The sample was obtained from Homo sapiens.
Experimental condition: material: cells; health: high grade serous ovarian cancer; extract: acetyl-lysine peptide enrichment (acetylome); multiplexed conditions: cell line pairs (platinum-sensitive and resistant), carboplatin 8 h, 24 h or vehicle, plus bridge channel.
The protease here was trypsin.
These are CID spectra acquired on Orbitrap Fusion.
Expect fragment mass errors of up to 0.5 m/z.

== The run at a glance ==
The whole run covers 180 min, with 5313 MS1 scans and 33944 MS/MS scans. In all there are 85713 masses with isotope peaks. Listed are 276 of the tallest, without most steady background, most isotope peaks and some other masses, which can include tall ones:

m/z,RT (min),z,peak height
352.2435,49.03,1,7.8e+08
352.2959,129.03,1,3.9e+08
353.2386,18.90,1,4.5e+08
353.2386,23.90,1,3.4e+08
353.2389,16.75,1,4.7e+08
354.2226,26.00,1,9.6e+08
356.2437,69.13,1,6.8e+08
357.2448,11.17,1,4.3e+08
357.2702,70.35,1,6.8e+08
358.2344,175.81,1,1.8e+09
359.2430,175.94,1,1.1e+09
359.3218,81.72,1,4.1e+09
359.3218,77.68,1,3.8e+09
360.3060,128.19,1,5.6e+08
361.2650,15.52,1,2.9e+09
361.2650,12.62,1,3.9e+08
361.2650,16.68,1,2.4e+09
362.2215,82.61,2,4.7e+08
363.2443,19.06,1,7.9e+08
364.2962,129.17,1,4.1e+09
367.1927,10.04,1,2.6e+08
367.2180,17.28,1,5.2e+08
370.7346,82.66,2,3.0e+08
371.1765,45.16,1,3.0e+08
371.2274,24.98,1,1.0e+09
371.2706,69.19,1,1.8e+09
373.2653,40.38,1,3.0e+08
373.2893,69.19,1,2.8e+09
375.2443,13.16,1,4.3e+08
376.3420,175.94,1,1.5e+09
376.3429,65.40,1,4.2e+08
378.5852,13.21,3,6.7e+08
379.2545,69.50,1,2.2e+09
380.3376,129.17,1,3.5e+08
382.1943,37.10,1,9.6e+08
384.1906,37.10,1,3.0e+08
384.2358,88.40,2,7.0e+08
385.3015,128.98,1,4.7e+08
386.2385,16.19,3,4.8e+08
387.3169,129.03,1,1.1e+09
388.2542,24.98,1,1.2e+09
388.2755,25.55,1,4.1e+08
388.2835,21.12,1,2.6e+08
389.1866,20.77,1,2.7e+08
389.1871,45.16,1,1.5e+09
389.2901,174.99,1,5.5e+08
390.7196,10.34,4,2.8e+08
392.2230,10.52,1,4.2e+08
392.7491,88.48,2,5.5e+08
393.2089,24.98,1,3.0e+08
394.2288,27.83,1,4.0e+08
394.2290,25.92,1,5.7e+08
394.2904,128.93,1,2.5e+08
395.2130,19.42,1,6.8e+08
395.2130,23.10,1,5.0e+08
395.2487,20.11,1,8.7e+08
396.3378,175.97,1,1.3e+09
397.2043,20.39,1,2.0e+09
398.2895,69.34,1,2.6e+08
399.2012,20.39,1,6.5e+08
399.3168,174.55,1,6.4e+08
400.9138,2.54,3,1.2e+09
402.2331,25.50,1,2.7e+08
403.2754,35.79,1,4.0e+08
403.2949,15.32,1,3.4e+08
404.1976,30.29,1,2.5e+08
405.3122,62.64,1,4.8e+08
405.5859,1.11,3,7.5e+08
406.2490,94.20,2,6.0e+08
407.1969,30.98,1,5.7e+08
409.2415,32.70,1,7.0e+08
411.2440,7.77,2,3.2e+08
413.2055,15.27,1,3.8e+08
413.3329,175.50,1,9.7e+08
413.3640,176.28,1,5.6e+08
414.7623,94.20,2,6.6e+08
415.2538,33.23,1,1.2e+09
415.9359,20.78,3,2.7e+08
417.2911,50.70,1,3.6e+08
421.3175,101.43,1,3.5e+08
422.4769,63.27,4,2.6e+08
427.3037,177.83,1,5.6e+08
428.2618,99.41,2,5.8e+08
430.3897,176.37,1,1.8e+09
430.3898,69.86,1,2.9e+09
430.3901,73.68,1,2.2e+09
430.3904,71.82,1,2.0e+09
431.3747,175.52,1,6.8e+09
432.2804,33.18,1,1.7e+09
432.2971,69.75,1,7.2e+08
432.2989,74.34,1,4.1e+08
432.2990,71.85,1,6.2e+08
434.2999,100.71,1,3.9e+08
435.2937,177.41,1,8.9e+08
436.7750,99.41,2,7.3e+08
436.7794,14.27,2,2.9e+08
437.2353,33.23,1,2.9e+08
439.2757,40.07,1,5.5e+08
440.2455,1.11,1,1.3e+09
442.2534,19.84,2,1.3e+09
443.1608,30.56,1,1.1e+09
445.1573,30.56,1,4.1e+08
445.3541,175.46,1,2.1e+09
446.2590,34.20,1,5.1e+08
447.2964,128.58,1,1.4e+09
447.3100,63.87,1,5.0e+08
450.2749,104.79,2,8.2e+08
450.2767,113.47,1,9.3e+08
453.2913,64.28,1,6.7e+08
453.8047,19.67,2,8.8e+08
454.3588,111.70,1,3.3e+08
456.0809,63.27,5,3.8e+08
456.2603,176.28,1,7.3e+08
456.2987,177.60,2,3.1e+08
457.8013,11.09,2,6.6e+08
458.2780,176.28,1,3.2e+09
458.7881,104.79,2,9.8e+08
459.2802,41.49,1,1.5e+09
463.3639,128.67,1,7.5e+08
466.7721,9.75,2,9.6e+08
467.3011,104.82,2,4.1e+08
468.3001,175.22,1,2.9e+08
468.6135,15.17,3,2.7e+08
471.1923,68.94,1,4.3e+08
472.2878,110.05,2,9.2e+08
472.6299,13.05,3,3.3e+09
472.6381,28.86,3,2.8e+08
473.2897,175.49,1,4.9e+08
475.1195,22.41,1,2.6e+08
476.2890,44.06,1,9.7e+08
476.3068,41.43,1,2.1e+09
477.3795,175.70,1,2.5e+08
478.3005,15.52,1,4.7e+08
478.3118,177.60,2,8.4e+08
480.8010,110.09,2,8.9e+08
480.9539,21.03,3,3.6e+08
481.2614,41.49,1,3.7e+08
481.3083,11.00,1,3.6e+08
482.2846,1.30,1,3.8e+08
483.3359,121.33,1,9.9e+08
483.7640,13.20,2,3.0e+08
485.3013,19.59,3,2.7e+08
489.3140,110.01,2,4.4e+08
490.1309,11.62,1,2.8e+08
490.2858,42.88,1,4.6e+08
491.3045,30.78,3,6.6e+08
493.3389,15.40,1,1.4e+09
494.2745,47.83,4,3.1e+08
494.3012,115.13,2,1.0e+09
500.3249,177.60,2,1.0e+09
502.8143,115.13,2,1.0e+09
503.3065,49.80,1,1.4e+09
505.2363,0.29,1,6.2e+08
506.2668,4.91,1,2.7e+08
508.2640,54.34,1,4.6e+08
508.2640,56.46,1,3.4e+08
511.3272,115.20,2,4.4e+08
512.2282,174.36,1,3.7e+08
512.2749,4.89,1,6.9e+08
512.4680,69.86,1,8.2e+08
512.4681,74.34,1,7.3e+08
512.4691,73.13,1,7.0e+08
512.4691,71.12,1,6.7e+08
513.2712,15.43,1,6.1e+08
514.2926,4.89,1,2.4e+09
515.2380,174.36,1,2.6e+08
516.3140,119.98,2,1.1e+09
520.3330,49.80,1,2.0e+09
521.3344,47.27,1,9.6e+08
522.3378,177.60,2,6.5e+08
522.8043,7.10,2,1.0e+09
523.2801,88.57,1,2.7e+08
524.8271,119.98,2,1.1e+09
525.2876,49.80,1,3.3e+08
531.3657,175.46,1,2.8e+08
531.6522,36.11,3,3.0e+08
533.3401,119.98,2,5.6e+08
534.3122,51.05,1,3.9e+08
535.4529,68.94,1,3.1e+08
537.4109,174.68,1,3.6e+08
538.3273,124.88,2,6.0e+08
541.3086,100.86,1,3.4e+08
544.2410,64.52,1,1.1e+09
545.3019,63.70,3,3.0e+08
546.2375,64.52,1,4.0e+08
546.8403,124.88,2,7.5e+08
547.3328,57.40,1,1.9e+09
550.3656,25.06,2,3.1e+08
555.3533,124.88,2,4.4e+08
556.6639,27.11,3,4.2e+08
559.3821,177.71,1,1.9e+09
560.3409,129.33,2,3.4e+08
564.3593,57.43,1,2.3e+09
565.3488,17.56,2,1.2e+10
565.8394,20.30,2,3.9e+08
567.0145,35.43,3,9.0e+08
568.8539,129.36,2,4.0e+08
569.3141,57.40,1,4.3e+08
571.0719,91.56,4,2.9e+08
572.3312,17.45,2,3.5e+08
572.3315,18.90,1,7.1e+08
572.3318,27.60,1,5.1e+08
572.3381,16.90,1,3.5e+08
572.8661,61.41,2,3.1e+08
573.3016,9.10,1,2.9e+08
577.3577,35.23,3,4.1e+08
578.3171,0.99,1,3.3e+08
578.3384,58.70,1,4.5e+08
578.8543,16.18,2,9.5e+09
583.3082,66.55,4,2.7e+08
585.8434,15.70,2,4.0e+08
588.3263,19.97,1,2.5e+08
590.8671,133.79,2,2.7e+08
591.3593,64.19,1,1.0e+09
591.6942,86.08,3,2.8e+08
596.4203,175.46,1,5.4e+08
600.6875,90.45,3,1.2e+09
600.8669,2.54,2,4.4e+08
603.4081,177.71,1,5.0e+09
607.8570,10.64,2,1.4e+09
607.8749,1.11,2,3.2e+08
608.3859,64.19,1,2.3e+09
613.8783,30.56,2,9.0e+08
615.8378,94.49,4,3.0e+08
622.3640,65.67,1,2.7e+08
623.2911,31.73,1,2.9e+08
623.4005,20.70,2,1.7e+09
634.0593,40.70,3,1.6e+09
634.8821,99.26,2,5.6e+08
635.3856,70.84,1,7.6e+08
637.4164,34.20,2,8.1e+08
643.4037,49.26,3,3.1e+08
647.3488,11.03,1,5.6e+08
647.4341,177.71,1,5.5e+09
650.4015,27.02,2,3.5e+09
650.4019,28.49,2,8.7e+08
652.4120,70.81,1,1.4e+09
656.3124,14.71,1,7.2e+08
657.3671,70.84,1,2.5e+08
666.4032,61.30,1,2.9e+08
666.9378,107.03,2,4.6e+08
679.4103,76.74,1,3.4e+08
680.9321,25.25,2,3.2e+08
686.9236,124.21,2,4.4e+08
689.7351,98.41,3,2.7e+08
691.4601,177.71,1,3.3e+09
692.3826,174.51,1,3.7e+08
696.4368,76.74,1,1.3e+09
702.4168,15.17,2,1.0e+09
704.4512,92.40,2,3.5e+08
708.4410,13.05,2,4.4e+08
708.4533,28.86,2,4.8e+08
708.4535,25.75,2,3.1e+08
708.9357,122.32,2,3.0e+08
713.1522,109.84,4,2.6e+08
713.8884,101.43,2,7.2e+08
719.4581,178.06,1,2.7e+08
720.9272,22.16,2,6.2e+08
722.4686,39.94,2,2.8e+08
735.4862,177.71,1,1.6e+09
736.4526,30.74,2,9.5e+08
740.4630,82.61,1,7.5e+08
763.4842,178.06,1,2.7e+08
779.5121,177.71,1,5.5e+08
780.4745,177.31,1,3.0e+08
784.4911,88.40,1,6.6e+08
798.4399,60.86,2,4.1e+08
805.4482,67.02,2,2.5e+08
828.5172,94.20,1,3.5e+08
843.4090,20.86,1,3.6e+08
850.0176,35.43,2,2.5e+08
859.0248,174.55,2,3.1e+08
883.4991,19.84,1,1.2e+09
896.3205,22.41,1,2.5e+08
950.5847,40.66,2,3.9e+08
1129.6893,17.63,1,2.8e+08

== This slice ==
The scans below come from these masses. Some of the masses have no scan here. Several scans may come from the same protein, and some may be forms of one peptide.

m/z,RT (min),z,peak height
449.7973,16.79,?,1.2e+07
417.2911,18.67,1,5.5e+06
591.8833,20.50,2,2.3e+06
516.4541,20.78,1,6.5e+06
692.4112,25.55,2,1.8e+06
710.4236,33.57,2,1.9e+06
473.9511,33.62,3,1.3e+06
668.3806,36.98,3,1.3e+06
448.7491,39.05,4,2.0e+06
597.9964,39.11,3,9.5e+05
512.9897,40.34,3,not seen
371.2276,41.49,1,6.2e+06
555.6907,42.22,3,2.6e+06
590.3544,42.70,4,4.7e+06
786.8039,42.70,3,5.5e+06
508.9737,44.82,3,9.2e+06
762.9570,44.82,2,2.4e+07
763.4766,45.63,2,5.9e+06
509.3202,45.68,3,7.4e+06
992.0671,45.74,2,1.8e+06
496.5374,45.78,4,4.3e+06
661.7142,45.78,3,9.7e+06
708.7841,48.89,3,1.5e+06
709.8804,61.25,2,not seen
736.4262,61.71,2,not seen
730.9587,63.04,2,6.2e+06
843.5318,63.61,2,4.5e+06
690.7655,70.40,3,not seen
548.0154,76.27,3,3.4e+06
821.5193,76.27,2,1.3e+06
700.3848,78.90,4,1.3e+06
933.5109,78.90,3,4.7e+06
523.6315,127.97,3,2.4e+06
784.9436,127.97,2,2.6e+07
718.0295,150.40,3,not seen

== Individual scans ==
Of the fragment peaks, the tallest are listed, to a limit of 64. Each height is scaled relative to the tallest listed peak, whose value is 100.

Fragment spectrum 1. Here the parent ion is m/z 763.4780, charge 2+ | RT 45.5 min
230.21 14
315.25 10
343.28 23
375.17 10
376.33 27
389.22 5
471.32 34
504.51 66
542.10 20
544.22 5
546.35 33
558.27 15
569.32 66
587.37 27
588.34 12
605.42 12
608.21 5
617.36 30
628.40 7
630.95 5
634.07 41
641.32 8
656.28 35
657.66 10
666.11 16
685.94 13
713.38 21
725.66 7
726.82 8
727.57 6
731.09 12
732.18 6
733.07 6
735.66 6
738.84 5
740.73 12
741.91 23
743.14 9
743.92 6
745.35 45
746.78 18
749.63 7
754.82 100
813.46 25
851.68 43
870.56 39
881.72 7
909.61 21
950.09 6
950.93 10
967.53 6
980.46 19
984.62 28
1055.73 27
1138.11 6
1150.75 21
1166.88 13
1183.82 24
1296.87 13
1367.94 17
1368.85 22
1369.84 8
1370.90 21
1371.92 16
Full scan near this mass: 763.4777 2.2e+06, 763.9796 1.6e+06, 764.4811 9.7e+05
Peak labels:
315.25	a1+
343.28	b1+
376.33	y1+
471.32	b2+
542.10	b3+
546.35	y2+
617.36	y3+
628.40	a4+
656.28	b4+
713.38	b5+
754.82	precursor-H2O++
813.46	y5+
870.56	y6+
909.61	b7+
967.53	y7-NH3+
980.46	b8+
984.62	y7+
1055.73	y8+
1150.75	b9+
1183.82	y9+
Call: [+229.1629]-LQANGPVAK[+42.0106]K[+229.1629]
How sure: 0.99
Source protein: Nucleolar and coiled-body phosphoprotein 1 (NOLC1, Q14978)

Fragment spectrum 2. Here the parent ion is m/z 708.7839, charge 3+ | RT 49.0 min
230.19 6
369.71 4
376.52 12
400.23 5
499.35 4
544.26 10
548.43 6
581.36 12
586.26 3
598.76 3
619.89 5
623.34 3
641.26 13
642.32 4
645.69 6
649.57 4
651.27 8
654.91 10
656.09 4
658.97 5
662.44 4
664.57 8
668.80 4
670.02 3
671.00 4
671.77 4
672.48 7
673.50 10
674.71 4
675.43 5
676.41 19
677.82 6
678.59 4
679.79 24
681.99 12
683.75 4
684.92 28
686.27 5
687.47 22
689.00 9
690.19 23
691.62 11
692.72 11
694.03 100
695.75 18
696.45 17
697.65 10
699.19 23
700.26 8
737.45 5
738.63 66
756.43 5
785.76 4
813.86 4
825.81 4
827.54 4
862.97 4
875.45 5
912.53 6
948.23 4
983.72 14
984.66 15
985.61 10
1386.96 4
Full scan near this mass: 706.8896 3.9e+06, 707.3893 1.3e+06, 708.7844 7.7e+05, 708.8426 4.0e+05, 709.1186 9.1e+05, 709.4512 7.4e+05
Peak labels:
376.52	y1+
400.23	b2+
499.35	b3+
544.26	y3+
548.43	y6++
586.26	b4+
623.34	y4-H2O+
641.26	y4+
642.32	y4+ iso1
649.57	y8++
676.41	y9-NH3++ or y9-H2O++
684.92	y9++ or b9-H2O++
694.03	b9++
738.63	y5+
756.43	b5+
813.86	y11++
827.54	b6+
862.97	y12++
912.53	y13++
1386.96	b9+
Call: [+229.1629]-AVVSK[+42.0106]ATTK[+229.1629]PPPAK[+229.1629]
How sure: 0.99
Source protein: Nucleolar and coiled-body phosphoprotein 1 (NOLC1, Q14978)

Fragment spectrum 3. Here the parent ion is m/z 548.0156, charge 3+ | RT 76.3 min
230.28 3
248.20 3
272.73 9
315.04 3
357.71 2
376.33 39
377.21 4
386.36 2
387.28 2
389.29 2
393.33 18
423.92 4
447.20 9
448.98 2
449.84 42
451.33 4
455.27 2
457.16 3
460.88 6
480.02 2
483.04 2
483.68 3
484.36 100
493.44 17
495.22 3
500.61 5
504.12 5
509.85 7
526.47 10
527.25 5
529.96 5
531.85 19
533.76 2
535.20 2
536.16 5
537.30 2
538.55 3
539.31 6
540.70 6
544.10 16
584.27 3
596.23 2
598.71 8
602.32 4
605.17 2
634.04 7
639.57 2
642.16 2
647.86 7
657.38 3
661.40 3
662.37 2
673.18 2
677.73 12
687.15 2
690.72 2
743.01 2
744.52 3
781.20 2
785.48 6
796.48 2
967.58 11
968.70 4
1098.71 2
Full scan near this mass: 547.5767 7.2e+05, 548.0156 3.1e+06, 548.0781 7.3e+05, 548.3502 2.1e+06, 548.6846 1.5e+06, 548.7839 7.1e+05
Peak labels:
272.73	y3++
357.71	b5++
376.33	y1+
377.21	y1+ iso1
393.33	b6++
447.20	y2+
449.84	b7++
455.27	b3-H2O+
484.36	b8-H2O++
493.44	b8++
526.47	y3-H2O+
544.10	y3+
634.04	b11++
657.38	y4+
744.52	y5+
785.48	b6+
967.58	b8-H2O+
968.70	b8-H2O+ iso1
1098.71	b9+
Call: [+229.1629]-ATAK[+42.0106]AALSLPAK[+229.1629]
How sure: 0.99
Source protein: Nucleolar and coiled-body phosphoprotein 1 (NOLC1, Q14978)

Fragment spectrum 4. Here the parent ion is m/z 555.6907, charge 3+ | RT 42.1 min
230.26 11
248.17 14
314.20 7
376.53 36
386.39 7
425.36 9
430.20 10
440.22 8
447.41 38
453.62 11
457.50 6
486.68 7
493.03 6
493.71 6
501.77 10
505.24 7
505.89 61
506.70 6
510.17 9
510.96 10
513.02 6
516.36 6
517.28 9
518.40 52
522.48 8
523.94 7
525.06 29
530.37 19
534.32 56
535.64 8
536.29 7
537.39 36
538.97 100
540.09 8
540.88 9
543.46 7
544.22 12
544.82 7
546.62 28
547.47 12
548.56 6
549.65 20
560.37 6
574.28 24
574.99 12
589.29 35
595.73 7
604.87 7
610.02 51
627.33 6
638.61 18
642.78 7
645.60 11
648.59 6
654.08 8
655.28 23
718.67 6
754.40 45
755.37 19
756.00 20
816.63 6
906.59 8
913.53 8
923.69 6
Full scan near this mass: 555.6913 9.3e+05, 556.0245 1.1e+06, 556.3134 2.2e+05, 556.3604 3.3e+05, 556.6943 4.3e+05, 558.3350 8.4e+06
Peak labels:
376.53	y1+
386.39	b1+
425.36	b6++
447.41	y2+
505.89	y8++
518.40	y3+
538.97	b8++
574.28	b9++
589.29	y4+
610.02	b10++
645.60	b11++
816.63	y6+
906.59	b7+
913.53	y7+
Call: [+229.1629]-RVGLPPGK[+42.0106]AAAK[+229.1629]
How sure: 0.99
Source protein: Nucleolar and coiled-body phosphoprotein 1 (NOLC1, Q14978)

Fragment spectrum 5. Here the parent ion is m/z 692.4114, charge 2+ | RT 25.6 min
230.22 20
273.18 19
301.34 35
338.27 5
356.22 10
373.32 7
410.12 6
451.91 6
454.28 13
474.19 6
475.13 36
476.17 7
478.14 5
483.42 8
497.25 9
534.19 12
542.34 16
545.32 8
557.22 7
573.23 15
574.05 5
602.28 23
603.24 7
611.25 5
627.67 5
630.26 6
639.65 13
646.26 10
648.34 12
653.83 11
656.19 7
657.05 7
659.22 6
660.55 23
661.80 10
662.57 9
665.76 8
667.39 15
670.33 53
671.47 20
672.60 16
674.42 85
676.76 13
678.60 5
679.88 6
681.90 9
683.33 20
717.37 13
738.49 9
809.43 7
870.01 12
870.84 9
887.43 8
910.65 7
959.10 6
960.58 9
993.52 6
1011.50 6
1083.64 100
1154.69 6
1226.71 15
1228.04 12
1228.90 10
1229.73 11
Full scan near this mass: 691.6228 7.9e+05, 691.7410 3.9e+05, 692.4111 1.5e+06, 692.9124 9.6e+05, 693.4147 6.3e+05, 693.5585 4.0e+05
Peak labels:
273.18	a1+
301.34	b1+
356.22	y3-NH3+
373.32	y3+
474.19	y4+
497.25	b3+
542.34	y10++
557.22	y5-H2O+
646.26	y6+
667.39	b4+
683.33	precursor-H2O++
717.37	y7+
738.49	b5+
809.43	b6+
887.43	y8+
910.65	b7+
993.52	b8-H2O+
1011.50	b8+
1083.64	y10+
Call: [+229.1629]-APVK[+42.0106]AATTPTR
How sure: 0.99
Source protein: Nucleolar and coiled-body phosphoprotein 1 (NOLC1, Q14978)

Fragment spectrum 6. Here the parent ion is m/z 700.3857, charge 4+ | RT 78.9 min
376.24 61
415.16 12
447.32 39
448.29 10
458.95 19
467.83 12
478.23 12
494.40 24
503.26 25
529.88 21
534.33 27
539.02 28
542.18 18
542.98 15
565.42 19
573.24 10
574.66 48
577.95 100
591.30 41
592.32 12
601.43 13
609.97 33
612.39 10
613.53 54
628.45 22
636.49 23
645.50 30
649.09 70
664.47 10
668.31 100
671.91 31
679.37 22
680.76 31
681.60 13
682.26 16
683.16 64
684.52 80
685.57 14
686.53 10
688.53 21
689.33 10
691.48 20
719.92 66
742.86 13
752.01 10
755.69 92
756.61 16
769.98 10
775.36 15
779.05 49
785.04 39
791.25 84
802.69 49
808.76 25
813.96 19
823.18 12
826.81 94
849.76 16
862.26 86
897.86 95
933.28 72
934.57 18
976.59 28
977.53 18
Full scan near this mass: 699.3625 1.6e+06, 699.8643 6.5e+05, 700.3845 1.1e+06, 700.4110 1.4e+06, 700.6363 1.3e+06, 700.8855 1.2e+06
Peak labels:
376.24	y1+
447.32	y2+
448.29	y2+ iso1
478.23	b6++
534.33	y3+
539.02	y9++
577.95	b8++
591.30	y4+
592.32	y4+ iso1
613.53	b9++
628.45	b3+
645.50	y12++
649.09	b10++
680.76	y13++
684.52	b11++
719.92	b12++
752.01	y15++
755.69	b13++
791.25	b14++
823.18	y17++
826.81	b15++
862.26	b16++
897.86	b17++
933.28	b18++
934.57	y7+
976.59	b19++
Call: [+229.1629]-DK[+42.0106]LAQQQAAAAAAAAAAASQQGSAK[+229.1629]
How sure: 0.99
Source protein: F-box-like/WD repeat-containing protein TBL1XR1 (TBL1XR1, Q9BZK7)

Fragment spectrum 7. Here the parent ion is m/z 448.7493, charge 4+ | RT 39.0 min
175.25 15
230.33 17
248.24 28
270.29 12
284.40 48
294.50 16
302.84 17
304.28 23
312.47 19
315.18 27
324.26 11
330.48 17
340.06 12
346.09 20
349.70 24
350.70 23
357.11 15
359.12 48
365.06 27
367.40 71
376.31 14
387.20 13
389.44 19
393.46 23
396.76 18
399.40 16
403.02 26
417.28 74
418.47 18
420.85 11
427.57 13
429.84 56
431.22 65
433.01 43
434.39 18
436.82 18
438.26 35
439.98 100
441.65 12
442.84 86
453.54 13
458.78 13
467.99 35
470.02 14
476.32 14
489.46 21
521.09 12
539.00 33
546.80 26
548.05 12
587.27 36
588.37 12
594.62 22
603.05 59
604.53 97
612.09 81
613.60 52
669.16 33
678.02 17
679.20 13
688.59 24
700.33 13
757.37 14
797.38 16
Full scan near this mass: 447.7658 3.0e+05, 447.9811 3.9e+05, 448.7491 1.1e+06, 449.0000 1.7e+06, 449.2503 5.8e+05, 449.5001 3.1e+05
Peak labels:
175.25	y1+
284.40	b3++
304.28	y2+
349.70	b4++
367.40	b1+
417.28	y3+
418.47	y3+ iso1
429.84	y7++
438.26	b2+
467.99	b6++
546.80	b8++
587.27	y4+
588.37	y4+ iso1
613.60	y10++
678.02	y11++
688.59	b10++
700.33	y5+
757.37	y6+
797.38	b5+
Call: [+229.1629]-HAEMVHTGLK[+42.0106]LER
How sure: 0.99
Source protein: Adenylyl cyclase-associated protein 1 (CAP1, Q01518)

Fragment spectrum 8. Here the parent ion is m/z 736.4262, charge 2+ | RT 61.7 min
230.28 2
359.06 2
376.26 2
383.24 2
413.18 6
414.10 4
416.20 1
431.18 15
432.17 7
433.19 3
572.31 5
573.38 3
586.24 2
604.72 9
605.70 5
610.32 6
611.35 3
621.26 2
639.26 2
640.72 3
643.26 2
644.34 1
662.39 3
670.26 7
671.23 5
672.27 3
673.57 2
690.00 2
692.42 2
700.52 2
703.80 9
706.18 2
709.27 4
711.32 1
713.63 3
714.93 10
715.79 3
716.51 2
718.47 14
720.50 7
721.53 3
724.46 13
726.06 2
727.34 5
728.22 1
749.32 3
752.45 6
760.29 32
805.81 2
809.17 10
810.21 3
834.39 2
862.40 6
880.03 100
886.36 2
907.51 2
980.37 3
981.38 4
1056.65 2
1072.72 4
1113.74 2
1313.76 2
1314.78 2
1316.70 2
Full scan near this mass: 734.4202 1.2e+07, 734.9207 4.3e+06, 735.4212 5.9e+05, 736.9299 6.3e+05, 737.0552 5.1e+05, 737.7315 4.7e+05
Peak labels:
586.24	b3+
610.32	y5+
611.35	y5+ iso1
727.34	precursor-H2O++
749.32	b4+
834.39	a5+
862.40	b5+
1056.65	y8+
1072.72	b7+
1113.74	y9+
Call: [+229.1629]-EGK[+42.0106]YIPLPQR
How sure: 0.90
Source protein: Ataxin-2-like protein (ATXN2L, Q8WWM7)

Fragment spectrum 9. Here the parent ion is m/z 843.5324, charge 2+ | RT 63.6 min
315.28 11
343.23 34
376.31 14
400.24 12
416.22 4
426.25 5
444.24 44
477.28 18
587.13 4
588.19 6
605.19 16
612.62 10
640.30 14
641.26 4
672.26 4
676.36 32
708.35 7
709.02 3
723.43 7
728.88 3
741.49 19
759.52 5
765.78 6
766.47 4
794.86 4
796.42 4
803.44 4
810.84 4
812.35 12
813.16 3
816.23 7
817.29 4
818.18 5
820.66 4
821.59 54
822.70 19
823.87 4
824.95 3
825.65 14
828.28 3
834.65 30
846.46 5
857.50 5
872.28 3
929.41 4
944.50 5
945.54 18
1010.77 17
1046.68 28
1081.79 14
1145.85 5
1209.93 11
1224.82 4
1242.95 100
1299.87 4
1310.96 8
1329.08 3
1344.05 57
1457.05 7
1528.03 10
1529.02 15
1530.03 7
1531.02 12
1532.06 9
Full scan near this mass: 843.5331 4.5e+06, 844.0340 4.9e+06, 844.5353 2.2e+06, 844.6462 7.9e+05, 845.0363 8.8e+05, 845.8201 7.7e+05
Peak labels:
315.28	a1+
343.23	b1+
376.31	y1+
416.22	a2+
426.25	b2-H2O+
444.24	b2+
477.28	y2+
605.19	y3+
640.30	b4+
641.26	b4+ iso1
676.36	y4+
723.43	b5-H2O+
741.49	b5+
834.65	precursor-H2O++
846.46	y5+
945.54	y6+
1010.77	b7+
1046.68	y7+
1081.79	b8+
1145.85	y8+
1209.93	b9+
1224.82	y9-H2O+
1242.95	y9+
1310.96	b10+
1344.05	y10+
Call: [+229.1629]-ITPVTVK[+42.0106]AQTK[+229.1629]
How sure: 0.99
Source protein: Nucleolar and coiled-body phosphoprotein 1 (NOLC1, Q14978)

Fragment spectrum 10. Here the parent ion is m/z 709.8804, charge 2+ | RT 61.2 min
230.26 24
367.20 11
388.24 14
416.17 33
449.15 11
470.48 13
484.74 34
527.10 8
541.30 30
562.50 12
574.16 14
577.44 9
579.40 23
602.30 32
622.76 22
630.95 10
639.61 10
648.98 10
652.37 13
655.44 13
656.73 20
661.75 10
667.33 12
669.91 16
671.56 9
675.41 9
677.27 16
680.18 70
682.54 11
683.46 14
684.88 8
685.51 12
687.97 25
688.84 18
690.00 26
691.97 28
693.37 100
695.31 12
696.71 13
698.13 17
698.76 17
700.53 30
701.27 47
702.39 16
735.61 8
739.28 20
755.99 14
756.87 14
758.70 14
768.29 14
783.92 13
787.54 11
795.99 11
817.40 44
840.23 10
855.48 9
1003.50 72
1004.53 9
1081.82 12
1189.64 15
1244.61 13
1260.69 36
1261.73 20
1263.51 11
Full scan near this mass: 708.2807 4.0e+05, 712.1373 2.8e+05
Peak labels:
388.24	a1+
416.17	b1+
484.74	b6++
541.30	b7++
574.16	a2+
579.40	y5+
602.30	b2+
680.18	y6+
701.27	precursor-H2O++
739.28	b3+
817.40	y7+
840.23	b4+
1003.50	y8+
1004.53	y8+ iso1
1244.61	b8+
Call: [+229.1629]-WWHTGALYR
How sure: 0.99
Source protein: Amino acid transporter heavy chain SLC3A2 (SLC3A2, P08195)

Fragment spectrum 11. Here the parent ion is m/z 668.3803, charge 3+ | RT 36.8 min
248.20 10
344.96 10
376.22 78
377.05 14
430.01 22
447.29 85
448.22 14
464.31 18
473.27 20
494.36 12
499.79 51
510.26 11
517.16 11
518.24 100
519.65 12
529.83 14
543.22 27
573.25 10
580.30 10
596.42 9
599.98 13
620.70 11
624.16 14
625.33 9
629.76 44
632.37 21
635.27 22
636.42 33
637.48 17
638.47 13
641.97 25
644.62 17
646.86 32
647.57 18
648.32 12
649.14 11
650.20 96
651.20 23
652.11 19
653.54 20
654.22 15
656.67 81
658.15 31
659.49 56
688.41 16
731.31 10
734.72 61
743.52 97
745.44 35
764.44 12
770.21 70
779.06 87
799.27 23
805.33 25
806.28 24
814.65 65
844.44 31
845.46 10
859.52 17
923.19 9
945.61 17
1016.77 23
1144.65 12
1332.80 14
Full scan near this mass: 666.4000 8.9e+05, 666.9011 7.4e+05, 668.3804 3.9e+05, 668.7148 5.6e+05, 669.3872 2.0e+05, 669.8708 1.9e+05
Peak labels:
344.96	y4++
376.22	y1+
377.05	y1+ iso1
447.29	y2+
448.22	y2+ iso1
464.31	b8-H2O++
473.27	b8++
494.36	y7++
499.79	b9-H2O++
518.24	y3+
529.83	y8++
573.25	b4+
580.30	y9++
629.76	b11++
632.37	a5+
658.15	b12++
688.41	y4+
731.31	b6+
743.52	b13++
745.44	y5+
779.06	b14++
814.65	b15++
844.44	b7+
845.46	b7+ iso1
859.52	y6+
945.61	b8+
1144.65	b10+
Call: [+229.1629]-ANGTSALTAQNGK[+42.0106]AAK[+229.1629]
How sure: 0.99
Source protein: Nucleolar and coiled-body phosphoprotein 1 (NOLC1, Q14978)

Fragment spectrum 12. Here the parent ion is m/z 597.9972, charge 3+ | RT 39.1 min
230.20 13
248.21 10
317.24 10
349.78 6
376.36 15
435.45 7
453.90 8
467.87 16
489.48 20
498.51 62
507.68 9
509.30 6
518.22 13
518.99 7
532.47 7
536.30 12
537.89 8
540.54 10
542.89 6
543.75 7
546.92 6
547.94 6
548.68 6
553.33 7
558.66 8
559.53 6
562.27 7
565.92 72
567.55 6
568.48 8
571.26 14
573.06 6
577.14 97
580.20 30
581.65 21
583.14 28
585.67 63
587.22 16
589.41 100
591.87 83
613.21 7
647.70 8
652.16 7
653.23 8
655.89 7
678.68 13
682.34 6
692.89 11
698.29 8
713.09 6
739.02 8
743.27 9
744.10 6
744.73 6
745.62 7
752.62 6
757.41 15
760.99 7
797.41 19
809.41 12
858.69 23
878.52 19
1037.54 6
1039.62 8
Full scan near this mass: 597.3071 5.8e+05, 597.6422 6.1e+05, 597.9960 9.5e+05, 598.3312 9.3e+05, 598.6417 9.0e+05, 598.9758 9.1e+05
The same neutral mass as scan 7, at another charge and at about the same time. Shared peaks include that scan's b4++, b5+, b6++, b8++, y4+ and y6+.
Peak labels:
349.78	b4++
467.87	b6++
489.48	y8-H2O++
498.51	y8++
518.22	b7++
537.89	b8-H2O++
546.92	b8++
587.22	y4+
591.87	precursor-H2O+++
682.34	y5-H2O+
698.29	b4+
757.41	y6+
797.41	b5+
809.41	b12++
858.69	y7+
Call: [+229.1629]-HAEMVHTGLK[+42.0106]LER
How sure: 0.99
Source protein: Adenylyl cyclase-associated protein 1 (CAP1, Q01518)

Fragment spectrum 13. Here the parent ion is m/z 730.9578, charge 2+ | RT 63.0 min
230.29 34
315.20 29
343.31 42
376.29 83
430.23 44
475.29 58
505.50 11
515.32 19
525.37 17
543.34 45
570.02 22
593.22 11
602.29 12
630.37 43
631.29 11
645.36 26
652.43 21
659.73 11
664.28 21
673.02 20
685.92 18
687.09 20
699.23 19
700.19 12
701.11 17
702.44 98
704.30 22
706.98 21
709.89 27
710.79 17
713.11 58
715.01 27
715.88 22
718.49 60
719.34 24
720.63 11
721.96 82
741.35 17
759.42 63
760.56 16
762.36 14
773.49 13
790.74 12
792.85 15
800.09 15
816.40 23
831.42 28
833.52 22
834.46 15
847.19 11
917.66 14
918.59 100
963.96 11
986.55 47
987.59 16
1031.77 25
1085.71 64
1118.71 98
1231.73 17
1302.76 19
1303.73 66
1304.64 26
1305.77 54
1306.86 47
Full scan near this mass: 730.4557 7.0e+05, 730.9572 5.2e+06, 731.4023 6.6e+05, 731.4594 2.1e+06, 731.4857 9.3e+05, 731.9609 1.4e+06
Peak labels:
315.20	a1+
343.31	b1+
376.29	y1+
430.23	b2+
475.29	y2+
515.32	a3+
525.37	b3-H2O+
543.34	b3+
630.37	b4+
631.29	b4+ iso1
645.36	y3+
702.44	y4+
721.96	precursor-H2O++
741.35	b5-H2O+
759.42	b5+
760.56	b5+ iso1
816.40	b6+
831.42	y5+
918.59	y6+
986.55	b7+
987.59	b7+ iso1
1085.71	b8+
1118.71	y8+
Call: [+229.1629]-LSLSEGK[+42.0106]VK[+229.1629]
How sure: 0.99
Source protein: Cytokine-like nuclear factor N-PAC (GLYR1, Q49A26)

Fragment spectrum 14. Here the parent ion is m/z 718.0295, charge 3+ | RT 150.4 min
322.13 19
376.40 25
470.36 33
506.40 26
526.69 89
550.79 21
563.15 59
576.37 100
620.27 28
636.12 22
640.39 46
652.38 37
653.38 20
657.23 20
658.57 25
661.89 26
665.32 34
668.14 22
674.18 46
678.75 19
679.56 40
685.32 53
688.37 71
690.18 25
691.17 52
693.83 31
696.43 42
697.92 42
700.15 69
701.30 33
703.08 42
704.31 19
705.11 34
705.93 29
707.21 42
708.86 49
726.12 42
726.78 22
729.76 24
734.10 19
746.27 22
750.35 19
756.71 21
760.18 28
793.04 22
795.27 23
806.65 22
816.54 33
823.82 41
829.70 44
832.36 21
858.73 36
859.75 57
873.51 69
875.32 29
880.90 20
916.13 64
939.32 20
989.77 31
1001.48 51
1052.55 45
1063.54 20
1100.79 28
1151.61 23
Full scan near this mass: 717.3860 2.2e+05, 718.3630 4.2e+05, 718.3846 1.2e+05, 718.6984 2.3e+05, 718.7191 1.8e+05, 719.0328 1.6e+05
Peak labels:
322.13	y2+
506.40	y4+
550.79	y9++
563.15	y5+
576.37	b8++
640.39	b9++
795.27	b11++
823.82	b12++
859.75	b13++
873.51	y7+
875.32	y14++
916.13	b14++
939.32	b6+
989.77	b15++
1001.48	y8+
1052.55	b7+
1151.61	b8+
Call: [+229.1629]-SSDC[+57.0215]PYIVQFYGALFR
How sure: 0.99
Source protein: Dual specificity mitogen-activated protein kinase kinase 4 (MAP2K4, P45985)

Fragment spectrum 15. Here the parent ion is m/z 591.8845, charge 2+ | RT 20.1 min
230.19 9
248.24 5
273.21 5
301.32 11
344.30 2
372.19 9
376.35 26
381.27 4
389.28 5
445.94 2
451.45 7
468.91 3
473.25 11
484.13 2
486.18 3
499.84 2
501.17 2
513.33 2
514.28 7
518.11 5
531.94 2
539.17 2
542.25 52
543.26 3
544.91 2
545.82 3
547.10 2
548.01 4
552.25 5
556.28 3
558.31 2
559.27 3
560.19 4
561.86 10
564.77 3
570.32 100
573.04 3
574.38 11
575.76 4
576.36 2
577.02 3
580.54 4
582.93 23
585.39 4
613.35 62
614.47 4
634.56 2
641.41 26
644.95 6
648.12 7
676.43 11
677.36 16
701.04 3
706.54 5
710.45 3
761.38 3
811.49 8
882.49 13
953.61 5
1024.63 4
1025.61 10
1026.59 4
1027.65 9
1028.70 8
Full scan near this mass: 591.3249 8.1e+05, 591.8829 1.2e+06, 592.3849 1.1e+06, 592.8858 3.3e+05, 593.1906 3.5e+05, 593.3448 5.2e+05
Peak labels:
273.21	a1+
301.32	b1+
344.30	a2+
372.19	b2+
376.35	y1+
473.25	y2+
514.28	a3+
542.25	b3+
543.26	b3+ iso1
570.32	y3+
582.93	precursor-H2O++
585.39	a4+
613.35	b4+
614.47	b4+ iso1
641.41	y4+
710.45	b5+
811.49	y5+
882.49	y6+
Call: [+229.1629]-AAK[+42.0106]APPK[+229.1629]
How sure: 0.99
Source protein: Nucleolar and coiled-body phosphoprotein 1 (NOLC1, Q14978)

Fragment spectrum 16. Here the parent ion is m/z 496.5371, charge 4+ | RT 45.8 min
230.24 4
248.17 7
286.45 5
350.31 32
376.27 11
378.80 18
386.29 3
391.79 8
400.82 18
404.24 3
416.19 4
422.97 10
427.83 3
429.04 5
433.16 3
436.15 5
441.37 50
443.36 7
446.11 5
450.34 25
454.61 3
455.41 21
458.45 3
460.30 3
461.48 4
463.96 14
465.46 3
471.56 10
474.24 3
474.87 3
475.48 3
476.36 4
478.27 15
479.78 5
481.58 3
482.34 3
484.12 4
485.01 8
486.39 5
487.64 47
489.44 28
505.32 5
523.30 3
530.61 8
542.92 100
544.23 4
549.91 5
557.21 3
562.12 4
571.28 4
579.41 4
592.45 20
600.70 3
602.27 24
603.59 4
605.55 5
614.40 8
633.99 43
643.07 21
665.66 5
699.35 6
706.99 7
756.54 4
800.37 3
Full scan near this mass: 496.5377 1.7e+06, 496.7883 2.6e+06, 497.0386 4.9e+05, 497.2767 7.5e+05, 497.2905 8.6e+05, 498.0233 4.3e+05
Peak labels:
350.31	y4++ or b4++
376.27	y1+
378.80	y5++
400.82	b5++
443.36	b2+
450.34	b6++
463.96	y6++
505.32	y2+
542.92	y8++
571.28	b3+
592.45	y9++
602.27	y3+
614.40	b9++
633.99	b10-H2O++ or y10-H2O++
643.07	y10++ or b10++
756.54	y5+
800.37	b5+
Call: [+229.1629]-NVQQTVSAK[+42.0106]GPPEK[+229.1629]
How sure: 0.99
Source protein: Mediator of RNA polymerase II transcription subunit 6 (MED6, O75586)

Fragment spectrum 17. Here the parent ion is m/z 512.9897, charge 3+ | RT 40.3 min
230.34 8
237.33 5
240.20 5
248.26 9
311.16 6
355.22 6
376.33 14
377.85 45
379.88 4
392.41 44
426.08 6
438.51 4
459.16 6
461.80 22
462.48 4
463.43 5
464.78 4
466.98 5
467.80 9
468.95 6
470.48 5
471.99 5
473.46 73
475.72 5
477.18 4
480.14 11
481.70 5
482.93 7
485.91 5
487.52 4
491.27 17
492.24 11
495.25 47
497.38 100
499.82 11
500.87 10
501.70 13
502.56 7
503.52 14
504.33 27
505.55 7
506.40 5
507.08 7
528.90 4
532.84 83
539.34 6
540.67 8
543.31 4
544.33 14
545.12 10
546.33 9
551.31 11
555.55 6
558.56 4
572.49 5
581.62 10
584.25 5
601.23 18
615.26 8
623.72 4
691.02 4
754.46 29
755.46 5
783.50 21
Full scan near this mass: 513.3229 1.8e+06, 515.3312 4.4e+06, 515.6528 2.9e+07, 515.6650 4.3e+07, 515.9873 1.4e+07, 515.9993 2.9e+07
Peak labels:
376.33	y1+
377.85	b5++
392.41	y6++
461.80	b7++
473.46	y2+
497.38	b8++
532.84	b9++
544.33	y3+
581.62	b10++
754.46	b5+
755.46	b5+ iso1
783.50	y6+
Call: [+229.1629]-SPAVK[+42.0106]PAAAPK[+229.1629]
How sure: 0.99
Source protein: Nucleolar and coiled-body phosphoprotein 1 (NOLC1, Q14978)

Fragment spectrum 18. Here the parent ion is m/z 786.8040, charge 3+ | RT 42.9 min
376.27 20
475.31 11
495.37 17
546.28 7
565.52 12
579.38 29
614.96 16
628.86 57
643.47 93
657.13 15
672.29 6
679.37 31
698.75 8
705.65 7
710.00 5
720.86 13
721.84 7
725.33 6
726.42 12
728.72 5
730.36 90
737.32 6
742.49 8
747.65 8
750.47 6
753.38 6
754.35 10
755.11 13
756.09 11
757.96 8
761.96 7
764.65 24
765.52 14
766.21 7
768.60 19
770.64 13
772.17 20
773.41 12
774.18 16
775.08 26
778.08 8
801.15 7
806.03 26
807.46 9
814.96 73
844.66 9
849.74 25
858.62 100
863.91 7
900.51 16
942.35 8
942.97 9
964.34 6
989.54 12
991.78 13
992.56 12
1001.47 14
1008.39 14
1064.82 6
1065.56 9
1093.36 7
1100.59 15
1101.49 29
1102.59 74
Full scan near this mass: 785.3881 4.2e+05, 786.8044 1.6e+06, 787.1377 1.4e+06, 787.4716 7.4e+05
Peak labels:
376.27	y1+
475.31	y2+
495.37	b5++
546.28	y3+
579.38	b7++
628.86	b8++
643.47	y4+ or y14+++
679.37	b9++
720.86	b10-H2O++
730.36	y5+
806.03	b11-H2O++
814.96	b11++
858.62	b12++
863.91	y12++
900.51	y6+
942.97	b14++
989.54	b5+
1001.47	y7+
1102.59	y8+
Call: [+229.1629]-NSSNK[+229.1629]PAVTTK[+42.0106]SPAVK[+229.1629]
How sure: 0.99
Source protein: Nucleolar and coiled-body phosphoprotein 1 (NOLC1, Q14978)

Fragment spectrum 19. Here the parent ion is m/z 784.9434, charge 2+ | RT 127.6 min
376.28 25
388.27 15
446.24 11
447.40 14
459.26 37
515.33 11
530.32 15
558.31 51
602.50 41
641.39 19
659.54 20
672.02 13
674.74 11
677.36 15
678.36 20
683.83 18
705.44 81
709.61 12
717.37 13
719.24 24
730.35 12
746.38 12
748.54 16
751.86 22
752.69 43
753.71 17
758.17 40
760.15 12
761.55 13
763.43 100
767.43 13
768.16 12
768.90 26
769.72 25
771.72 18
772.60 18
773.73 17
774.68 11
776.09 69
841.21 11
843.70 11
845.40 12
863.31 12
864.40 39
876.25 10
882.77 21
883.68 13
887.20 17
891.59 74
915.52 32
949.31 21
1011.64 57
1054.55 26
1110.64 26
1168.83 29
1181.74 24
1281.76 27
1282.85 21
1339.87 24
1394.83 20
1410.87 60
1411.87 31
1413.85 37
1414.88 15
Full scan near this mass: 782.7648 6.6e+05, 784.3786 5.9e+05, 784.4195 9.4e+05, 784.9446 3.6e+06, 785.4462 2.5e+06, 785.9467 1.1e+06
Peak labels:
388.27	b2+
459.26	b3+
515.33	y4+
530.32	a4+
558.31	b4+
678.36	y5+
705.44	b5+
776.09	precursor-H2O++
864.40	y6+
891.59	b6+
1011.64	y7+
1054.55	b7+
1110.64	y8+
1181.74	y9+
1281.76	b9+
1394.83	b10+
Call: [+229.1629]-GTAVFWYNLLR
How sure: 0.99
Source protein: Prolyl 4-hydroxylase subunit alpha-2 (P4HA2, O15460)

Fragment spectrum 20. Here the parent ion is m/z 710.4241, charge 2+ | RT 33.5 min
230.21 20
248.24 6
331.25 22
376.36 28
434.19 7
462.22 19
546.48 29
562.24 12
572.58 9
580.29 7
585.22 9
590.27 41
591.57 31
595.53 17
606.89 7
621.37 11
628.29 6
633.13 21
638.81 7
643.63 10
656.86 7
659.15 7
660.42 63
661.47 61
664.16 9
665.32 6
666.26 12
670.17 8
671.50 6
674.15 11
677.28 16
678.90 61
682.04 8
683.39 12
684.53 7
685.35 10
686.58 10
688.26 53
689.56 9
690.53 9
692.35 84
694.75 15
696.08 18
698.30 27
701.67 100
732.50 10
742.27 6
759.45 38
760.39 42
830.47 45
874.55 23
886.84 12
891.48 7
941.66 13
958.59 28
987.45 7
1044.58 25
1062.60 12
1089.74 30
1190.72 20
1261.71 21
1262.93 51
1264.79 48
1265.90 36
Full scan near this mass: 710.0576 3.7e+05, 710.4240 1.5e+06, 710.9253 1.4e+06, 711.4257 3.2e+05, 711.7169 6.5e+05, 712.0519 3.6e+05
Peak labels:
331.25	b1+
376.36	y1+
434.19	a2+
462.22	b2+
546.48	y2+
562.24	a3+
590.27	b3+
660.42	y3+
701.67	precursor-H2O++
742.27	b5-H2O+
759.45	y4+
760.39	b5+
830.47	y5+
874.55	b6+
941.66	y6-NH3+
958.59	y6+
1044.58	b7+
1089.74	y7+
Call: [+229.1629]-TMQAVNK[+42.0106]K[+229.1629]
How sure: 0.99
Source protein: Charged multivesicular body protein 2b (CHMP2B, Q9UQN3)

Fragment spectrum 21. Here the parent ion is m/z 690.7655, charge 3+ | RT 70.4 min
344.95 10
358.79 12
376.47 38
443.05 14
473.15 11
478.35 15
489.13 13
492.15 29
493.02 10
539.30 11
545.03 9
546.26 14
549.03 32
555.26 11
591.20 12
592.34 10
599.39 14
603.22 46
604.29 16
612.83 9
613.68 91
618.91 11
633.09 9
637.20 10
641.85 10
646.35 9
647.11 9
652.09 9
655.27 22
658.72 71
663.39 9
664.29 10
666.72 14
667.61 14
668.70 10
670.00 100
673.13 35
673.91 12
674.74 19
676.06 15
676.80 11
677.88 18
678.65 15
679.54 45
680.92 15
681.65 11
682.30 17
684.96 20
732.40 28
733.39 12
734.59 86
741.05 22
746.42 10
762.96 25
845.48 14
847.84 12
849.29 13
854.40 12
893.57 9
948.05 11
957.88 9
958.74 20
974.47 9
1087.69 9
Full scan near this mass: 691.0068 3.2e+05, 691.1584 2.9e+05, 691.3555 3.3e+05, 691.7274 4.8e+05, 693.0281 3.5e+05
Peak labels:
358.79	b2++
376.47	y1+
546.26	y2+
549.03	b6++
603.22	y3+
604.29	y3+ iso1
613.68	b7++
670.00	b8++
677.88	y10++
684.96	precursor-H2O+++
732.40	y4+
733.39	y4+ iso1
734.59	b9++
762.96	b10++
845.48	y5+
974.47	y6+
1087.69	y7+
Call: [+229.1629]-K[+229.1629]EPAVLELEGK[+42.0106]K[+229.1629]
How sure: 0.99
Source protein: Adenylyl cyclase-associated protein 1 (CAP1, Q01518)

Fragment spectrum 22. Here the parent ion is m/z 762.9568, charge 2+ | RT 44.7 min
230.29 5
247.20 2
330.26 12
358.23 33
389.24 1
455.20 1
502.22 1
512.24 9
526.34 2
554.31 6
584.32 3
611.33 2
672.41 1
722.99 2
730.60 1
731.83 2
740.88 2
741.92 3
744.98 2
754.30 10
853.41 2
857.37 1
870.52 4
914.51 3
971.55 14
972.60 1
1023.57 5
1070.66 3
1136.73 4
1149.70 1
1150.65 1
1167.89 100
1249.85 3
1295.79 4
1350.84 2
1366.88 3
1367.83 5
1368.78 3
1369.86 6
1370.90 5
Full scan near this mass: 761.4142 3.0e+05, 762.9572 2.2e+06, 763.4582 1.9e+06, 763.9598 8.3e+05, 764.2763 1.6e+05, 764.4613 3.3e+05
Peak labels:
330.26	a1+
358.23	b1+
389.24	y3+
512.24	b8++
526.34	a3+
554.31	b3+
584.32	y11++
611.33	b4+
672.41	y5+
853.41	b7+
914.51	y8+
971.55	y9+
972.60	y9+ iso1
1023.57	b8+
1070.66	y10+
1136.73	b9+
1149.70	y11-H2O+
1167.89	y11+
1249.85	b10+
1350.84	b11+
Call: [+229.1629]-QPVGGGQK[+42.0106]LLTR
How sure: 0.99
Source protein: Nucleolar and coiled-body phosphoprotein 1 (NOLC1, Q14978)

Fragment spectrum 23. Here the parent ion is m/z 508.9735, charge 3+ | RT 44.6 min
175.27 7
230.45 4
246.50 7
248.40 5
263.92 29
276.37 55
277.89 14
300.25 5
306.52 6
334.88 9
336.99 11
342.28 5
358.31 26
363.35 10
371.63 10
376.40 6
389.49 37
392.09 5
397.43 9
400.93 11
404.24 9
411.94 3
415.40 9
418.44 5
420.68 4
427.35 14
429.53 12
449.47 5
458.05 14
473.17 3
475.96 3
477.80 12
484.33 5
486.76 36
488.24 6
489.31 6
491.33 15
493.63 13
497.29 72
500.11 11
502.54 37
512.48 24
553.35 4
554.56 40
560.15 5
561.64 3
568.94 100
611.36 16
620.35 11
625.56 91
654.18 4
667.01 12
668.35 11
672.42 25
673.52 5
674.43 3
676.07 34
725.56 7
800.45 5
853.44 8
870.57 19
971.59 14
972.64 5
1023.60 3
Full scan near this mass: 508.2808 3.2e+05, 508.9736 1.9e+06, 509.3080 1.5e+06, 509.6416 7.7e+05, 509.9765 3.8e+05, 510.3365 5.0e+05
Same neutral mass as scan 22, at another charge and at about the same time. Recurring here: that scan's b3+, b4+, b7+, b8+, b8++, y3+, y5+ and y9+.
Peak labels:
175.27	y1+
276.37	y2+
277.89	b3++
334.88	b5++
336.99	y5++
358.31	b1+
363.35	b6++
389.49	y3+
400.93	y6++
418.44	b7-H2O++
427.35	b7++ or a2+
429.53	y7++
458.05	y8++
484.33	y4-H2O+
486.76	y9++
502.54	y4+
512.48	b8++
554.56	b3+
568.94	b9++
611.36	b4+
625.56	b10++
667.01	b11-H2O++
668.35	b5+
672.42	y5+
673.52	y5+ iso1
676.07	b11++
725.56	b6+
800.45	y6+
853.44	b7+
971.59	y9+
972.64	y9+ iso1
1023.60	b8+
Call: [+229.1629]-QPVGGGQK[+42.0106]LLTR
How sure: 0.99
Source protein: Nucleolar and coiled-body phosphoprotein 1 (NOLC1, Q14978)

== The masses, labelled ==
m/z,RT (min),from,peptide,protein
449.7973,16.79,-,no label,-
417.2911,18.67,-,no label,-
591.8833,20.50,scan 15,[+229.1629]-AAK[+42.0106]APPK[+229.1629],NOLC1
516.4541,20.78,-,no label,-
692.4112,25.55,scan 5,[+229.1629]-APVK[+42.0106]AATTPTR,NOLC1
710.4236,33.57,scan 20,[+229.1629]-TMQAVNK[+42.0106]K[+229.1629],CHMP2B
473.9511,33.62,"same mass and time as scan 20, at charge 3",[+229.1629]-TMQAVNK[+42.0106]K[+229.1629],CHMP2B
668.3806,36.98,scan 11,[+229.1629]-ANGTSALTAQNGK[+42.0106]AAK[+229.1629],NOLC1
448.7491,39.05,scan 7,[+229.1629]-HAEMVHTGLK[+42.0106]LER,CAP1
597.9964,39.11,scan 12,[+229.1629]-HAEMVHTGLK[+42.0106]LER,CAP1
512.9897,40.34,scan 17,[+229.1629]-SPAVK[+42.0106]PAAAPK[+229.1629],NOLC1
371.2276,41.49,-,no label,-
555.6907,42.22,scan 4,[+229.1629]-RVGLPPGK[+42.0106]AAAK[+229.1629],NOLC1
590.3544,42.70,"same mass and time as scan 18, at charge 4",[+229.1629]-NSSNK[+229.1629]PAVTTK[+42.0106]SPAVK[+229.1629],NOLC1
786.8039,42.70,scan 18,[+229.1629]-NSSNK[+229.1629]PAVTTK[+42.0106]SPAVK[+229.1629],NOLC1
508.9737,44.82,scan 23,[+229.1629]-QPVGGGQK[+42.0106]LLTR,NOLC1
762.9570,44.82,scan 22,[+229.1629]-QPVGGGQK[+42.0106]LLTR,NOLC1
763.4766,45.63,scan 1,[+229.1629]-LQANGPVAK[+42.0106]K[+229.1629],NOLC1
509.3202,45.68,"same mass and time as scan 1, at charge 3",[+229.1629]-LQANGPVAK[+42.0106]K[+229.1629],NOLC1
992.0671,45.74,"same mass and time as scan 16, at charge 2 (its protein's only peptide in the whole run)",[+229.1629]-NVQQTVSAK[+42.0106]GPPEK[+229.1629],MED6 (rests on one peptide)
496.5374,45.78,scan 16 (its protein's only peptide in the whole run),[+229.1629]-NVQQTVSAK[+42.0106]GPPEK[+229.1629],MED6 (rests on one peptide)
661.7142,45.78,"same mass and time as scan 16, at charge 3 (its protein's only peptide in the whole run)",[+229.1629]-NVQQTVSAK[+42.0106]GPPEK[+229.1629],MED6 (rests on one peptide)
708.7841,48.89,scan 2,[+229.1629]-AVVSK[+42.0106]ATTK[+229.1629]PPPAK[+229.1629],NOLC1
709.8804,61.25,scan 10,[+229.1629]-WWHTGALYR,SLC3A2
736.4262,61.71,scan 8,[+229.1629]-EGK[+42.0106]YIPLPQR,ATXN2L
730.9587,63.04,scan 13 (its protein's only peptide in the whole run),[+229.1629]-LSLSEGK[+42.0106]VK[+229.1629],GLYR1 (rests on one peptide)
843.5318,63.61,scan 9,[+229.1629]-ITPVTVK[+42.0106]AQTK[+229.1629],NOLC1
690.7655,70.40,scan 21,[+229.1629]-K[+229.1629]EPAVLELEGK[+42.0106]K[+229.1629],CAP1
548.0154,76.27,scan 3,[+229.1629]-ATAK[+42.0106]AALSLPAK[+229.1629],NOLC1
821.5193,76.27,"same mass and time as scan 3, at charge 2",[+229.1629]-ATAK[+42.0106]AALSLPAK[+229.1629],NOLC1
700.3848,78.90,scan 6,[+229.1629]-DK[+42.0106]LAQQQAAAAAAAAAAASQQGSAK[+229.1629],TBL1XR1
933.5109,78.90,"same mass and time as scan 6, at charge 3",[+229.1629]-DK[+42.0106]LAQQQAAAAAAAAAAASQQGSAK[+229.1629],TBL1XR1
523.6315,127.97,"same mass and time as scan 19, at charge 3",[+229.1629]-GTAVFWYNLLR,P4HA2
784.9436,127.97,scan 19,[+229.1629]-GTAVFWYNLLR,P4HA2
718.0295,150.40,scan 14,[+229.1629]-SSDC[+57.0215]PYIVQFYGALFR,MAP2K4

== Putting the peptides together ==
- Scans 1, 2, 3, 4, 5, 9, 11, 15, 17, 18, 22 and 23: 11 peptides of Nucleolar and coiled-body phosphoprotein 1 (NOLC1, Q14978). These scans cover residues 68-77, 111-122, 156-162, 187-197, 252-262, 343-356, 386-419, 449-460 and 546-561 of its 699 residues.
- Scans 7, 12 and 21: 2 peptides of Adenylyl cyclase-associated protein 1 (CAP1, Q01518). These scans cover residues 72-84 and 317-328 of its 475 residues.